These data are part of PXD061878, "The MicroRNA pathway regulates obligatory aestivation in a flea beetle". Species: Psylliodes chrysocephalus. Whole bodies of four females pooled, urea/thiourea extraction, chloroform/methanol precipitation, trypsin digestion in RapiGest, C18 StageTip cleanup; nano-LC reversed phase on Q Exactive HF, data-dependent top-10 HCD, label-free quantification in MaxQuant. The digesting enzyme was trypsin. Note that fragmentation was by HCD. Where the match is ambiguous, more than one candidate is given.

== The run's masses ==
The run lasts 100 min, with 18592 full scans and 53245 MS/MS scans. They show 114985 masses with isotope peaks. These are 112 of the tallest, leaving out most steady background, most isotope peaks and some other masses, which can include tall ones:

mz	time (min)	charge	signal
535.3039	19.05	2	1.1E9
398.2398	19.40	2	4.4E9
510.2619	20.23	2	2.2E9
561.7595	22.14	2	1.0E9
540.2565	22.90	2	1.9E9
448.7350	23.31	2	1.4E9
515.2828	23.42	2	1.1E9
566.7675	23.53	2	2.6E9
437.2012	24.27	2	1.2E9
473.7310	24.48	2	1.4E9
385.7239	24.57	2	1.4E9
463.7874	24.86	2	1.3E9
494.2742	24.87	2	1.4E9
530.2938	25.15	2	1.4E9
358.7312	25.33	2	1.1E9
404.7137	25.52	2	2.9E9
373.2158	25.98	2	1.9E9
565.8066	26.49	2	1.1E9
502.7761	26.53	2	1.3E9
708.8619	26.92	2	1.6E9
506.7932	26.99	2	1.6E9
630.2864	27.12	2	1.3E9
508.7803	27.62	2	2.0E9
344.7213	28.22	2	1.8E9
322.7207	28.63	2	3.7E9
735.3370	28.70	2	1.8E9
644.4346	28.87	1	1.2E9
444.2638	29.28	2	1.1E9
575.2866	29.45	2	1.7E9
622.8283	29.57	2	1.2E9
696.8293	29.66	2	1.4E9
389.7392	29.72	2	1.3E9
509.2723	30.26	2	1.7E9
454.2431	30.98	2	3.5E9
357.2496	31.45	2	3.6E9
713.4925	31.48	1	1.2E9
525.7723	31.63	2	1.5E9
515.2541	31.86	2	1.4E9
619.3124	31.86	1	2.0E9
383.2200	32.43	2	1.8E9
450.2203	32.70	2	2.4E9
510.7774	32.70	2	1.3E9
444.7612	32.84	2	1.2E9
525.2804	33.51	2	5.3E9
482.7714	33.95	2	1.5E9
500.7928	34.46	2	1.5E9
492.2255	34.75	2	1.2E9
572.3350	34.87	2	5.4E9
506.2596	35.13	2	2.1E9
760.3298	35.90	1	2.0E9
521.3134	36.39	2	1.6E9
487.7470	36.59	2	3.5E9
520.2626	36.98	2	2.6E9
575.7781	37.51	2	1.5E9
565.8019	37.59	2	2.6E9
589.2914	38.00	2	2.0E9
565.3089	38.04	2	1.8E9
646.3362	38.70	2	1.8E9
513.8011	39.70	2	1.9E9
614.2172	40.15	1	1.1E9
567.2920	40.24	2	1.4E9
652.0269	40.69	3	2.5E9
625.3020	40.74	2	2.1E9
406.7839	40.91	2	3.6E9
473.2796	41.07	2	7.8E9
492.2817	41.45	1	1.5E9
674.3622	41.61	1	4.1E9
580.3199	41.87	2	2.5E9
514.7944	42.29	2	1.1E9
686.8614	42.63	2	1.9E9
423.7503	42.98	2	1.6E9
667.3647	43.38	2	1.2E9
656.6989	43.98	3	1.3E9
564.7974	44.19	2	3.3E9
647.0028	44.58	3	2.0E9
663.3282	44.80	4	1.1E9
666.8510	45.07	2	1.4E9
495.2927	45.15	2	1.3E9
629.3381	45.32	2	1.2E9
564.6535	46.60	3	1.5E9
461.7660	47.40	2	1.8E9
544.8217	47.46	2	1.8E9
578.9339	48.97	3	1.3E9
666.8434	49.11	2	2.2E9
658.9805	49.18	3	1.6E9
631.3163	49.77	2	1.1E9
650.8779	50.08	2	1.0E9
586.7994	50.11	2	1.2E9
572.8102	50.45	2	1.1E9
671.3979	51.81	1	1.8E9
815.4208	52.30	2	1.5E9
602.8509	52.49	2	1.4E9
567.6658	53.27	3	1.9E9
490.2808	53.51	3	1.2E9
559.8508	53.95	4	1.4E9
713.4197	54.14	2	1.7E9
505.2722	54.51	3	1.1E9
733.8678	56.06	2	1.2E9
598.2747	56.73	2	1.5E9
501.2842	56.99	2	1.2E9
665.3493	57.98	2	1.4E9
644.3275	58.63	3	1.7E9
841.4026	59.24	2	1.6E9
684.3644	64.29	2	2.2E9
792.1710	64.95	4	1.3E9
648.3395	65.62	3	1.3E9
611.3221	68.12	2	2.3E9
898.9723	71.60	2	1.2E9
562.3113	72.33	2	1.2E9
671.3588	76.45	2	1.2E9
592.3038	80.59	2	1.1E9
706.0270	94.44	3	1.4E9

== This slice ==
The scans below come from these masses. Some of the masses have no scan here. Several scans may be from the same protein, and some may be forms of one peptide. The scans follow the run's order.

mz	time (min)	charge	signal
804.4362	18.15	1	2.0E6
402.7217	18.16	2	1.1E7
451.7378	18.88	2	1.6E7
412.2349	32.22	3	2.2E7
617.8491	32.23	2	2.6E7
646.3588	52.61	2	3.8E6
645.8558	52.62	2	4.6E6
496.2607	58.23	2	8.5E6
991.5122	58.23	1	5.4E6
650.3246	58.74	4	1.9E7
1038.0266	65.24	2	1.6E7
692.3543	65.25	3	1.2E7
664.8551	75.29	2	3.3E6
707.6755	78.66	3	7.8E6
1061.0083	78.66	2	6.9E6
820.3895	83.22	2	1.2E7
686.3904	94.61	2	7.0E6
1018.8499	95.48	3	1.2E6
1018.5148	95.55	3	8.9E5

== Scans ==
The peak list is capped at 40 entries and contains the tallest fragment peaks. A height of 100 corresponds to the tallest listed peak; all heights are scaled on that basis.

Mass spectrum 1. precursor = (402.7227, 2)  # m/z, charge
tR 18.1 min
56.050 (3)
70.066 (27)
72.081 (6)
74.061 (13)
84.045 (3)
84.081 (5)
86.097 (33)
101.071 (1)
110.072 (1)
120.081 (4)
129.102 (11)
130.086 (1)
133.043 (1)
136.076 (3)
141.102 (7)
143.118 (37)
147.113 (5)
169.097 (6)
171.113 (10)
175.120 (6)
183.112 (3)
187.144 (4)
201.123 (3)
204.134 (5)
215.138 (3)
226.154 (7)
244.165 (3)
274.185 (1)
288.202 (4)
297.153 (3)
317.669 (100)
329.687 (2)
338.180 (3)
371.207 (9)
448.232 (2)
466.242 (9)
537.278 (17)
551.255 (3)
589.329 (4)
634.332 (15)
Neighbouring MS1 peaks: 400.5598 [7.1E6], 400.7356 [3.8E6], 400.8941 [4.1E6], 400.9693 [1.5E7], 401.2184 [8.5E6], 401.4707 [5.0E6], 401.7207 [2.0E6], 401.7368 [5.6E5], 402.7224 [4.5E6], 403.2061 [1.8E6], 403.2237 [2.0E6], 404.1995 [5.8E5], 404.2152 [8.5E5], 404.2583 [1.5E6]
Marked peaks: 175.12 y(1) +R | 338.18 y(2) +Y | 466.24 y(3) +Q | 537.28 y(4) +A | 634.33 y(5) +P | 317.67 y(5)²⁺ | 171.11 b(2) +GL | 448.23 y(3)-H2O | 143.12 a(2) | 141.10 PA-CO internal | 169.10 PA internal | 297.15 PAQ internal | 70.07 immonium P | 84.05 immonium Q-NH3 | 86.10 immonium L/I | 101.07 immonium Q | 136.08 immonium Y
Peptide call: GLPAQYR (confidence 0.90)
Protein: Pulmonary surfactant-associated protein B (PSYICH_LOCUS5570, A0A9P0CT77)

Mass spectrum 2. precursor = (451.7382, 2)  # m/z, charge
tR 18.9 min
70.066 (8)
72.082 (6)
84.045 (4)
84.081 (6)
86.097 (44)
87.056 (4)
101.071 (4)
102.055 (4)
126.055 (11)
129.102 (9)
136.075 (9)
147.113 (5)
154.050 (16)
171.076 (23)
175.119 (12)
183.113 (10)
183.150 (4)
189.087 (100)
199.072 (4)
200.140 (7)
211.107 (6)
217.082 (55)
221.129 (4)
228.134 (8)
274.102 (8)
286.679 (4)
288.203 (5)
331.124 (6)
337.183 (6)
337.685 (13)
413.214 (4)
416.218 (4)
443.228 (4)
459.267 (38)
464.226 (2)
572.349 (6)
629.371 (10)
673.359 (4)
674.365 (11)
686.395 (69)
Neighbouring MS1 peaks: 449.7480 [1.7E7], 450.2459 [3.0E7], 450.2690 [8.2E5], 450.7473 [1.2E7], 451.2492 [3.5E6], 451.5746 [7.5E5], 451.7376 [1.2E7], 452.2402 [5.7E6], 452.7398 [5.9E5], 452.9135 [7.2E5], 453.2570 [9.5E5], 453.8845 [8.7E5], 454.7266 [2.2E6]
Marked peaks: 175.12 y(1) +R | 288.20 y(2) +I | 459.27 y(4) +GN | 572.35 y(5) +L | 286.68 y(5)²⁺ | 629.37 y(6) +G | 686.40 y(7) +G | 217.08 b(2) +SE | 274.10 b(3) +G | 331.12 b(4) +G | 199.07 b(2)-H2O | 189.09 a(2) | 443.23 p-NH3²⁺ | 200.14 NI-CO internal | 228.13 NI internal | 84.05 immonium E-H2O | 86.10 immonium L/I | 87.06 immonium N | 102.06 immonium E
Peptide call: SEGGLGNIR (confidence 0.99)
Protein: thioredoxin-dependent peroxiredoxin (PSYICH_LOCUS310, A0A9P0CIT6)

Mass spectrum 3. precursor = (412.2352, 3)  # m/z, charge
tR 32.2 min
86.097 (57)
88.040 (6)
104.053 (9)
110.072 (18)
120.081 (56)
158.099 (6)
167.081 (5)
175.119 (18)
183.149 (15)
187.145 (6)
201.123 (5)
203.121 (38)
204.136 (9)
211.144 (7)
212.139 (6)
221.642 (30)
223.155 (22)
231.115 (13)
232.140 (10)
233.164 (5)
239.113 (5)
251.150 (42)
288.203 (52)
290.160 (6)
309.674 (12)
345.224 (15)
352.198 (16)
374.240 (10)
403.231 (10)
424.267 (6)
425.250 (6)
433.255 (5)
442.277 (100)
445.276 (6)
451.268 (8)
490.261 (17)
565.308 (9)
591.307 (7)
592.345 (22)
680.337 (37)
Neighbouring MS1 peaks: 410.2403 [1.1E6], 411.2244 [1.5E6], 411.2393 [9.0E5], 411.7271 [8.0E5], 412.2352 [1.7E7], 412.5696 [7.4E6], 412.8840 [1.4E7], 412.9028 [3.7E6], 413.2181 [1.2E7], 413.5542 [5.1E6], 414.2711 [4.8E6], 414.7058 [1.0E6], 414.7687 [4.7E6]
Marked peaks: 175.12 y(1) +R | 232.14 y(2) +G | 345.22 y(3) +I | 442.28 y(4) +P | 221.64 y(4)²⁺ | 251.15 b(2) +HI | 352.20 b(3) +T | 451.27 b(4) +V | 565.31 b(5) +N | 680.34 b(6) +D | 424.27 y(4)-H2O | 425.25 y(4)-NH3 | 433.26 b(4)-H2O | 223.16 a(2) | 183.15 LP-CO internal | 201.12 TV internal | 211.14 LP internal | 86.10 immonium L/I | 88.04 immonium D | 110.07 immonium H
Peptide call: HITVNDLPIGR (confidence 0.99)
Protein: thioredoxin-dependent peroxiredoxin (PSYICH_LOCUS310, A0A9P0CIT6)

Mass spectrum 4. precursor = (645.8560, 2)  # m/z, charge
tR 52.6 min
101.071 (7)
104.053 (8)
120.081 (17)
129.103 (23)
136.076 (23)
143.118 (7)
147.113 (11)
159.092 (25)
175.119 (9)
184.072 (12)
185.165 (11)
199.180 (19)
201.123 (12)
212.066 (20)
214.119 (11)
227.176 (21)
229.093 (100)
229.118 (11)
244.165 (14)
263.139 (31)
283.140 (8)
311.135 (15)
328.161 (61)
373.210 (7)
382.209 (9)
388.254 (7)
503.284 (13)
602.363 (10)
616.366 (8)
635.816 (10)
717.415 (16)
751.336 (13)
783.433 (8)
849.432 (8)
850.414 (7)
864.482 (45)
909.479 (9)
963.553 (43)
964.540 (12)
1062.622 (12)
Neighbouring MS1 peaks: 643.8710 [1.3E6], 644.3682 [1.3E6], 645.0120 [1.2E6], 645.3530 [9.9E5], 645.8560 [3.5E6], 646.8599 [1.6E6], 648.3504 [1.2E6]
Marked peaks: 147.11 y(1) +K | 388.25 y(3) +QL | 503.28 y(4) +D | 616.37 y(5) +L | 717.42 y(6) +T | 864.48 y(7) +F | 963.55 y(8) +V | 1062.62 y(9) +V | 229.09 b(2) +NN | 328.16 b(3) +V | 129.10 y(1)-H2O | 212.07 b(2)-NH3 | 311.14 b(3)-NH3 | 201.12 LD-CO internal | 214.12 NV internal | 229.12 LD internal | 101.07 immonium Q | 120.08 immonium F
Peptide call: NNVVFTLDQLK (confidence 0.99)
Protein: Cytochrome b5 heme-binding domain-containing protein (PSYICH_LOCUS4956, A0A9P0GBW8)

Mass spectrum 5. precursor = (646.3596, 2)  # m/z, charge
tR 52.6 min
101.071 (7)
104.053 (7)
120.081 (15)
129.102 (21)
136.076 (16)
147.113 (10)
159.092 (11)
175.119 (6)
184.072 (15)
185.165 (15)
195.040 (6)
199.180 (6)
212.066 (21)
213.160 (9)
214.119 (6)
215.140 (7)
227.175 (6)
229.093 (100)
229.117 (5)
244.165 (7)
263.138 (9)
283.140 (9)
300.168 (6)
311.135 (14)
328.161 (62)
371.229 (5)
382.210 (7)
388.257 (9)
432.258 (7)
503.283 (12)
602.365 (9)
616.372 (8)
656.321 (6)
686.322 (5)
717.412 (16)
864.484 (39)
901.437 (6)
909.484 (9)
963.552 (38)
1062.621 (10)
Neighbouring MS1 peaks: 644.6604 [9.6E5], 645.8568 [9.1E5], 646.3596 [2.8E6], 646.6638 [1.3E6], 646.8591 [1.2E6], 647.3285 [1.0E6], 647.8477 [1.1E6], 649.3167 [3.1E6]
Marked peaks: 147.11 y(1) +K | 388.26 y(3) +QL | 503.28 y(4) +D | 616.37 y(5) +L | 717.41 y(6) +T | 864.48 y(7) +F | 963.55 y(8) +V | 1062.62 y(9) +V | 229.09 b(2) +NN | 328.16 b(3) +V | 129.10 y(1)-H2O | 371.23 y(3)-NH3 | 212.07 b(2)-NH3 | 311.14 b(3)-NH3 | 300.17 a(3) | 214.12 NV internal | 215.14 TL internal | 229.12 LD internal | 101.07 immonium Q | 120.08 immonium F
Peptide call: NNVVFTLDQLK picked at isotope +1 (confidence 0.99)
Protein: Cytochrome b5 heme-binding domain-containing protein (PSYICH_LOCUS4956, A0A9P0GBW8)

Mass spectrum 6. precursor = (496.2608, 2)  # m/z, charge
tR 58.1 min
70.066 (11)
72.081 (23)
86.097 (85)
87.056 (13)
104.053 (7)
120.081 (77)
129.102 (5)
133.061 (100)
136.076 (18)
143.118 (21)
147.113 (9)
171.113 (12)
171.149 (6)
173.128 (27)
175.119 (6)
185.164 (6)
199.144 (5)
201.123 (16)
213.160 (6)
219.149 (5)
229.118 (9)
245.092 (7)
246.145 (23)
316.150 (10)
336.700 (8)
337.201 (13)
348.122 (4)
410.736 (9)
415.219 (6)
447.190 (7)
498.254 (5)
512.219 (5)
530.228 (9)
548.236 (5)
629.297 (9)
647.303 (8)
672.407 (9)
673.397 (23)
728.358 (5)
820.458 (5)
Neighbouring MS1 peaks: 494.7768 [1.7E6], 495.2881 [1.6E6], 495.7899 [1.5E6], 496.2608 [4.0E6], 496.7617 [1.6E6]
Marked peaks: 133.06 y(1) +N | 246.15 y(2) +I | 201.12 b(2) +SL | 548.24 b(5) +MSE | 647.30 b(6) +V | 229.12 y(2)-NH3 | 530.23 b(5)-H2O | 629.30 b(6)-H2O | 728.36 b(7)-H2O | 173.13 a(2) | 171.15 VV-CO internal | 185.16 VI-CO internal | 199.14 VV internal | 213.16 VI internal | 316.15 SEV internal | 348.12 MSE internal | 415.22 SEVV internal | 447.19 MSEV internal | 72.08 immonium V | 86.10 immonium L/I | 87.06 immonium N | 104.05 immonium M
Peptide call: SLMSEVVIN (confidence 0.99)
Protein: Pulmonary surfactant-associated protein B (PSYICH_LOCUS5570, A0A9P0CT77)

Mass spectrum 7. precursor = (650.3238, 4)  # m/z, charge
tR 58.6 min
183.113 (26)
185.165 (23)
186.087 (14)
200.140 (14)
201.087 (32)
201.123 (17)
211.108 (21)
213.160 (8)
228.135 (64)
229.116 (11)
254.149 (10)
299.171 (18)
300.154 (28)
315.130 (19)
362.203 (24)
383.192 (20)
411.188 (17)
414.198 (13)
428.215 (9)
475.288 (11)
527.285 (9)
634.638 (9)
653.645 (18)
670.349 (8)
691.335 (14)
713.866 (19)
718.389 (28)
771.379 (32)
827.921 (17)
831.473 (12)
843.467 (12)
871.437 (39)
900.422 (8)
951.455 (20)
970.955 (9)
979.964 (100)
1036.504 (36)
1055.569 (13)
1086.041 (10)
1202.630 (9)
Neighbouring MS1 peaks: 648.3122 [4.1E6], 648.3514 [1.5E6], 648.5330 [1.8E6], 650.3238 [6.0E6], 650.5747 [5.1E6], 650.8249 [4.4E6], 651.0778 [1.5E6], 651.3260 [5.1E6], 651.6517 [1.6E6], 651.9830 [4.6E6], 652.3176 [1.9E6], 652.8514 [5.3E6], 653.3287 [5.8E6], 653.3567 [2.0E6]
Marked peaks: 362.20 y(3) +NTK | 475.29 y(4) +I | 718.39 y(6) +GW | 831.47 y(7) +L | 1055.57 y(9) +SH | 1202.63 y(10) +F | 670.35 y(11)²⁺ +H | 713.87 y(12)²⁺ +S | 771.38 y(13)²⁺ +D | 827.92 y(14)²⁺ +I | 871.44 y(15)²⁺ +S | 951.46 y(16)²⁺ +C[Carbamidomethyl] | 634.64 y(16)³⁺ | 979.96 y(17)²⁺ +G | 653.65 y(17)³⁺ | 1036.50 y(18)²⁺ +I | 691.34 y(18)³⁺ | 1086.04 y(19)²⁺ +V | 228.14 b(2) +LN | 299.17 b(3) +A | 428.22 b(4) +E | 527.29 b(5) +V | 970.96 y(17)-H2O²⁺ | 211.11 b(2)-NH3 | 411.19 b(4)-NH3 | 200.14 a(2) | 183.11 SI-H2O internal | 185.17 VI-CO internal | 186.09 NA internal | 201.09 AE internal | 201.12 SI internal | 213.16 VI internal | 229.12 EV internal | 300.15 AEV internal | 315.13 NAE internal | 414.20 NAEV internal
Peptide call: LNAEVIGC[Carbamidomethyl]SIDSHFSHLGWINTK (confidence 0.99)
Protein: thioredoxin-dependent peroxiredoxin (PSYICH_LOCUS310, A0A9P0CIT6)

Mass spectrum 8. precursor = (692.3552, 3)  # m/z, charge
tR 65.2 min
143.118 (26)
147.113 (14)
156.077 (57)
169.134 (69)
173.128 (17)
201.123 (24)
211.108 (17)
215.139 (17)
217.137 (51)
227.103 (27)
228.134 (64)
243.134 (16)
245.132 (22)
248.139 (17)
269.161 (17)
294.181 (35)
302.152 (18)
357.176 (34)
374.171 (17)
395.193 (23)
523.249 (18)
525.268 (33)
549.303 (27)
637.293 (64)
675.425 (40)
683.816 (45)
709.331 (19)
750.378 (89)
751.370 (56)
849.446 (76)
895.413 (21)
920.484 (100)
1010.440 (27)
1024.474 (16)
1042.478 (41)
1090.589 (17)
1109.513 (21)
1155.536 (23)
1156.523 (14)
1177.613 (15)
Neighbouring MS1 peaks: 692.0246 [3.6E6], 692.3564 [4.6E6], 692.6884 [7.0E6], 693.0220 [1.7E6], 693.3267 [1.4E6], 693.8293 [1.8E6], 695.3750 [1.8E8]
Marked peaks: 147.11 y(1) +K | 294.18 y(2) +F | 523.25 y(4) +ND | 637.29 y(5) +N | 750.38 y(6) +I | 849.45 y(7) +V | 920.48 y(8) +A | 1090.59 y(10) +GI | 1177.61 y(11) +S | 228.13 b(2) +VQ | 357.18 b(3) +E | 525.27 b(5) +PA | 751.37 b(7) +PE | 1042.48 b(10) +FSG | 211.11 b(2)-NH3 | 1024.47 b(10)-H2O | 227.10 EP internal | 374.17 PEF internal | 395.19 EPAP internal
Peptide call: VQEPAPEFSGIAVINNDFK (confidence 0.99)
Protein: thioredoxin-dependent peroxiredoxin (PSYICH_LOCUS310, A0A9P0CIT6)

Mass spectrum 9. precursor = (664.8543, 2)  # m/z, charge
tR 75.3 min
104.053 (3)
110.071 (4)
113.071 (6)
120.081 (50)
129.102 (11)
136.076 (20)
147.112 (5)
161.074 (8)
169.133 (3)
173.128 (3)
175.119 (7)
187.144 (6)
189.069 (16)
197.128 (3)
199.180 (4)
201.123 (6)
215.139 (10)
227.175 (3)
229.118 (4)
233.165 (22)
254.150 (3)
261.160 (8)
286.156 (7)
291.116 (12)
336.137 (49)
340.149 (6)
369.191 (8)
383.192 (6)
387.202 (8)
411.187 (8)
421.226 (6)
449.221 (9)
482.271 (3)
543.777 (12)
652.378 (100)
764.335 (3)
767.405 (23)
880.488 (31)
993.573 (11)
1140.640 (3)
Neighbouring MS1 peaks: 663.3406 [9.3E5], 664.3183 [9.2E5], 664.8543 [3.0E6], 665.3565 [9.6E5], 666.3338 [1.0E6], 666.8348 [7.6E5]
Marked peaks: 175.12 y(1) +R | 652.38 y(6) | 767.41 y(7) +D | 880.49 y(8) +I | 993.57 y(9) +I | 1140.64 y(10) +F | 189.07 b(2) +GM | 336.14 b(3) +F | 449.22 b(4) +I | 161.07 a(2) | 421.23 a(4) | 199.18 II-CO internal | 201.12 ID-CO internal | 227.18 II internal | 229.12 ID internal | 233.17 FI-CO internal | 261.16 FI internal | 104.05 immonium M | 120.08 immonium F
Peptide call: GMFIIDPN[Ammonia-loss]GILR (confidence 0.60) or something unlisted (confidence 0.40)
Protein: thioredoxin-dependent peroxiredoxin (PSYICH_LOCUS310, A0A9P0CIT6), if the peptide is right

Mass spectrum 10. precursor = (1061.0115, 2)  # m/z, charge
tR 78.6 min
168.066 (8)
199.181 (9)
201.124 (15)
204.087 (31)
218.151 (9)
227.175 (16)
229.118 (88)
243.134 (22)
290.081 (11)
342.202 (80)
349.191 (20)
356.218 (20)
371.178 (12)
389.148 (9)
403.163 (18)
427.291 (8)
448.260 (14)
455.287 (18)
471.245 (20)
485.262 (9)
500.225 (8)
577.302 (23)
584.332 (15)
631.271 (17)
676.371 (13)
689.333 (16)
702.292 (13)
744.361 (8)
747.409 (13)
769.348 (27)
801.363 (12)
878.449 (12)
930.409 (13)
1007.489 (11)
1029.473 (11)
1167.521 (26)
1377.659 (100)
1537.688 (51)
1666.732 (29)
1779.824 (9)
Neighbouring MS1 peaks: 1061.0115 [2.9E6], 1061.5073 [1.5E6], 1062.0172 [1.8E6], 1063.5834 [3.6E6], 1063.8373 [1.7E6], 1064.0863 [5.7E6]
Marked peaks: 218.15 y(2) +AK | 349.19 y(3) +M | 448.26 y(4) +V | 577.30 y(5) +E | 676.37 y(6) +V | 747.41 y(7) +A | 878.45 y(8) +M | 1007.49 y(9) +E | 1167.52 y(10) +C[Carbamidomethyl] | 1377.66 y(12) +PI | 689.33 y(12)²⁺ | 1537.69 y(13) +C[Carbamidomethyl] | 769.35 y(13)²⁺ | 1666.73 y(14) +E | 1779.82 y(15) +L | 229.12 b(2) +VE | 342.20 b(3) +I | 455.29 b(4) +L | 584.33 b(5) +E | 744.36 b(6) +C[Carbamidomethyl] | 201.12 a(2) | 427.29 a(4) | 199.18 IL-CO internal | 227.18 IL internal | 243.13 EI internal | 290.08 EC[Carbamidomethyl] internal | 356.22 EIL internal | 403.16 LEC[Carbamidomethyl] internal | 485.26 EILE internal | 702.29 PIC[Carbamidomethyl]EMA internal
Peptide call: VEILEC[Carbamidomethyl]PIC[Carbamidomethyl]EMAVEVMAK (confidence 0.99)
Protein: Pulmonary surfactant-associated protein B (PSYICH_LOCUS5570, A0A9P0CT77)

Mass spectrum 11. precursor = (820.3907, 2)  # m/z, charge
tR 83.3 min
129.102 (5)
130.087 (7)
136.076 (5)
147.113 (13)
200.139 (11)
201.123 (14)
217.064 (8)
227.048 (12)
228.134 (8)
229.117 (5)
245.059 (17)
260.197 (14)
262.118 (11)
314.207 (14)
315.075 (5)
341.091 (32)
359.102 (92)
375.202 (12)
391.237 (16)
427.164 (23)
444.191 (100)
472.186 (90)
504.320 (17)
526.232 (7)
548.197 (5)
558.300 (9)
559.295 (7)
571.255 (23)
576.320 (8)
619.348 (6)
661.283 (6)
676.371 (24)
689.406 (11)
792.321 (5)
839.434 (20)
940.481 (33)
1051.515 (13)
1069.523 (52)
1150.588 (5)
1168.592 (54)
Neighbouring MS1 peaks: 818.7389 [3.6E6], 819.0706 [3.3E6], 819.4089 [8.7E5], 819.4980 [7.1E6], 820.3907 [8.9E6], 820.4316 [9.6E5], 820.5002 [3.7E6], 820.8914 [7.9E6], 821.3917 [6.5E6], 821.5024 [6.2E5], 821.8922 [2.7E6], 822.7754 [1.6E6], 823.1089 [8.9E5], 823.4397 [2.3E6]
Marked peaks: 147.11 y(1) +K | 260.20 y(2) +I | 391.24 y(3) +M | 504.32 y(4) +L | 619.35 y(5) +D | 676.37 y(6) +G | 839.43 y(7) +Y | 940.48 y(8) +T | 1069.52 y(9) +E | 1168.59 y(10) +V | 245.06 b(2) +C[Pyro-carbamidomethyl]T | 359.10 b(3) +N | 472.19 b(4) +I | 571.26 b(5) +V | 129.10 y(1)-H2O | 130.09 y(1)-NH3 | 1051.52 y(9)-H2O | 1150.59 y(10)-H2O | 227.05 b(2)-H2O | 341.09 b(3)-H2O | 217.06 a(2) | 444.19 a(4) | 200.14 NI-CO internal | 201.12 VE-CO internal | 228.13 NI internal | 229.12 VE internal | 136.08 immonium Y
Peptide call: C[Pyro-carbamidomethyl]TNIVETYGDLMIK (confidence 0.75) or something unlisted (confidence 0.25)
Protein: Pulmonary surfactant-associated protein B (PSYICH_LOCUS5570, A0A9P0CT77), if the peptide is right

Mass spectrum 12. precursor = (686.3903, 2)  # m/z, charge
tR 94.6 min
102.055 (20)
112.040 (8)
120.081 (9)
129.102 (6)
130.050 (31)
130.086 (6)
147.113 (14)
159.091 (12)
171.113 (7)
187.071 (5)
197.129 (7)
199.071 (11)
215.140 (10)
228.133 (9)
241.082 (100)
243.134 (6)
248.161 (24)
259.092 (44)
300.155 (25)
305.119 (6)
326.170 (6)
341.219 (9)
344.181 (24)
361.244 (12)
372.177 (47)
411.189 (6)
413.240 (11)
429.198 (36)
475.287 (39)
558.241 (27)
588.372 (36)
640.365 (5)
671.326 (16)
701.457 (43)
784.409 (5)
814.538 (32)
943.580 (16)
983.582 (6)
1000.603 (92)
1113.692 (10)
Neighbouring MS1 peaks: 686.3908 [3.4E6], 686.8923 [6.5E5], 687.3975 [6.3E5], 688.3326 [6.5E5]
Marked peaks: 147.11 y(1) +K | 248.16 y(2) +T | 361.24 y(3) +L | 475.29 y(4) +N | 588.37 y(5) +L | 701.46 y(6) +L | 814.54 y(7) +I | 943.58 y(8) +E | 1000.60 y(9) +G | 1113.69 y(10) +I | 130.05 b(1) +[Acetyl]-S | 259.09 b(2) +E | 372.18 b(3) +I | 429.20 b(4) +G | 558.24 b(5) +E | 671.33 b(6) +I | 784.41 b(7) +L | 129.10 y(1)-H2O | 130.09 y(1)-NH3 | 983.58 y(9)-NH3 | 241.08 b(2)-H2O | 411.19 b(4)-H2O | 102.06 a(1) | 344.18 a(3) | 171.11 IG internal | 187.07 GE internal | 197.13 LT-H2O internal | 215.14 LT internal | 228.13 LN internal | 243.13 EI internal | 300.16 EIG internal | 341.22 LLN internal | 413.24 IGEI internal
Peptide call: [Acetyl]-SEIGEILLNLTK (confidence 0.99)
Protein: Uncharacterized protein (PSYICH_LOCUS922, A0A9P0CGQ8)

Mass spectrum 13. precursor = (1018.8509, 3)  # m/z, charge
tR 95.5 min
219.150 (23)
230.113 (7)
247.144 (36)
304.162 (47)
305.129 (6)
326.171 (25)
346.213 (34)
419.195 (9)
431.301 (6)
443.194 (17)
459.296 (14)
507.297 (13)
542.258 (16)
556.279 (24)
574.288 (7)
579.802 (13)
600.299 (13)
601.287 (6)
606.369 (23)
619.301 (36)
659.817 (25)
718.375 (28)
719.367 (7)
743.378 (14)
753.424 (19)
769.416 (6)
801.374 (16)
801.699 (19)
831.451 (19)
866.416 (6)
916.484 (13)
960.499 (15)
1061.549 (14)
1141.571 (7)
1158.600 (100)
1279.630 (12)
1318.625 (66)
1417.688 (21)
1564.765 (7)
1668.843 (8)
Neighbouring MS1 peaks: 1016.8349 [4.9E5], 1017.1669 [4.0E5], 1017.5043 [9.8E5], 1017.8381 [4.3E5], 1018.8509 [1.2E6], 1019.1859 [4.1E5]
Marked peaks: 304.16 y(2) +ER | 419.20 y(3) +D | 619.30 y(5) +SL | 718.38 y(6) +V | 831.45 y(7) +L | 960.50 y(8) +E | 1061.55 y(9) +T | 1158.60 y(10) +P | 579.80 y(10)²⁺ | 1318.63 y(11) +C[Carbamidomethyl] | 659.82 y(11)²⁺ | 1417.69 y(12) +V | 1564.77 y(13) +F | 247.14 b(2) +FV | 346.21 b(3) +V | 459.30 b(4) +L | 606.37 b(5) +F | 753.42 b(6) +F | 916.48 b(7) +Y | 601.29 y(5)-H2O | 1141.57 y(10)-NH3 | 219.15 a(2) | 431.30 a(4) | 326.17 PLD internal | 507.30 VLFF internal | 574.29 PLDFT internal
Peptide call: FVVLFFYPLDFTFVC[Carbamidomethyl]PTELVSLDER picked at isotope +1 (confidence 0.99)
Protein: thioredoxin-dependent peroxiredoxin (PSYICH_LOCUS310, A0A9P0CIT6)

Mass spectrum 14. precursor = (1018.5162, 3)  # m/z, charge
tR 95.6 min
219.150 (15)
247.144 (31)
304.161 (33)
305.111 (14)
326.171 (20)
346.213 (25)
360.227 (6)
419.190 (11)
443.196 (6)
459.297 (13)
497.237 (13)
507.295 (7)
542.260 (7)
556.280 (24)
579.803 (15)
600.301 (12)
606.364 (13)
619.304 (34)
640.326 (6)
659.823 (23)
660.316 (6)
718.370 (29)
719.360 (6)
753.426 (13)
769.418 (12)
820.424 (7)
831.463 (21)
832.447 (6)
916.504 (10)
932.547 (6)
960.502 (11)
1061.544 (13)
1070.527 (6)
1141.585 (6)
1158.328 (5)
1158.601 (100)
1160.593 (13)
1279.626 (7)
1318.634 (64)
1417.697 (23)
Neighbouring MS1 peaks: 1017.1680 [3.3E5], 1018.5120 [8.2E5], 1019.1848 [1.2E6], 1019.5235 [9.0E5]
Marked peaks: 304.16 y(2) +ER | 419.19 y(3) +D | 619.30 y(5) +SL | 718.37 y(6) +V | 831.46 y(7) +L | 960.50 y(8) +E | 1061.54 y(9) +T | 1158.60 y(10) +P | 579.80 y(10)²⁺ | 1318.63 y(11) +C[Carbamidomethyl] | 659.82 y(11)²⁺ | 1417.70 y(12) +V | 247.14 b(2) +FV | 346.21 b(3) +V | 459.30 b(4) +L | 606.36 b(5) +F | 753.43 b(6) +F | 916.50 b(7) +Y | 1141.59 y(10)-NH3 | 219.15 a(2) | 326.17 PLD internal | 360.23 VLF internal | 507.30 VLFF internal
Peptide call: FVVLFFYPLDFTFVC[Carbamidomethyl]PTELVSLDER (confidence 0.99)
Protein: thioredoxin-dependent peroxiredoxin (PSYICH_LOCUS310, A0A9P0CIT6)

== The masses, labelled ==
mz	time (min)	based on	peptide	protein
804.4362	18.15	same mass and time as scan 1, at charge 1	GLPAQYR	Pulmonary surfactant-associated protein B (A0A9P0CT77)
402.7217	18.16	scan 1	GLPAQYR	Pulmonary surfactant-associated protein B (A0A9P0CT77)
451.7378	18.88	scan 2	SEGGLGNIR	thioredoxin-dependent peroxiredoxin (A0A9P0CIT6)
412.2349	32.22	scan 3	HITVNDLPIGR	thioredoxin-dependent peroxiredoxin (A0A9P0CIT6)
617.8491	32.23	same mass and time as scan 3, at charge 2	HITVNDLPIGR	thioredoxin-dependent peroxiredoxin (A0A9P0CIT6)
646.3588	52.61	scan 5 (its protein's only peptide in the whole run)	NNVVFTLDQLK picked at isotope +1	Cytochrome b5 heme-binding domain-containing protein (A0A9P0GBW8) (rests on one peptide)
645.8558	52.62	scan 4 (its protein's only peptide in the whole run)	NNVVFTLDQLK	Cytochrome b5 heme-binding domain-containing protein (A0A9P0GBW8) (rests on one peptide)
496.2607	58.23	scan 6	SLMSEVVIN	Pulmonary surfactant-associated protein B (A0A9P0CT77)
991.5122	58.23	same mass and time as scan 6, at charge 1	SLMSEVVIN	Pulmonary surfactant-associated protein B (A0A9P0CT77)
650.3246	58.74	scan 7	LNAEVIGC[Carbamidomethyl]SIDSHFSHLGWINTK	thioredoxin-dependent peroxiredoxin (A0A9P0CIT6)
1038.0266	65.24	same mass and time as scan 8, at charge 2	VQEPAPEFSGIAVINNDFK	thioredoxin-dependent peroxiredoxin (A0A9P0CIT6)
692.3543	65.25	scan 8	VQEPAPEFSGIAVINNDFK	thioredoxin-dependent peroxiredoxin (A0A9P0CIT6)
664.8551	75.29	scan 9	GMFIIDPN[Ammonia-loss]GILR (uncertain)	thioredoxin-dependent peroxiredoxin (A0A9P0CIT6), if the peptide is right
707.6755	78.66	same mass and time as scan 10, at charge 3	VEILEC[Carbamidomethyl]PIC[Carbamidomethyl]EMAVEVMAK	Pulmonary surfactant-associated protein B (A0A9P0CT77)
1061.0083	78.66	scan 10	VEILEC[Carbamidomethyl]PIC[Carbamidomethyl]EMAVEVMAK	Pulmonary surfactant-associated protein B (A0A9P0CT77)
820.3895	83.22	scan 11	C[Pyro-carbamidomethyl]TNIVETYGDLMIK (uncertain)	Pulmonary surfactant-associated protein B (A0A9P0CT77), if the peptide is right
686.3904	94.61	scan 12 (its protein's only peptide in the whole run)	[Acetyl]-SEIGEILLNLTK	Uncharacterized protein (A0A9P0CGQ8) (rests on one peptide)
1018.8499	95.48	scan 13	FVVLFFYPLDFTFVC[Carbamidomethyl]PTELVSLDER picked at isotope +1	thioredoxin-dependent peroxiredoxin (A0A9P0CIT6)
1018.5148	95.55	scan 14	FVVLFFYPLDFTFVC[Carbamidomethyl]PTELVSLDER	thioredoxin-dependent peroxiredoxin (A0A9P0CIT6)

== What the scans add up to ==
- Scans 1, 6 and 10: 3 peptides of Pulmonary surfactant-associated protein B (PSYICH_LOCUS5570, A0A9P0CT77). These scans cover residues 735-752, 773-779 and 815-823 of its 823 residues. Scan 11 may belong here too.
- Scans 2, 3, 7, 8, 13 and 14: 5 peptides of thioredoxin-dependent peroxiredoxin (PSYICH_LOCUS310, A0A9P0CIT6). These scans cover residues 40-58, 69-93, 100-122, 124-132 and 172-182 of its 239 residues. Scan 9 may belong here too.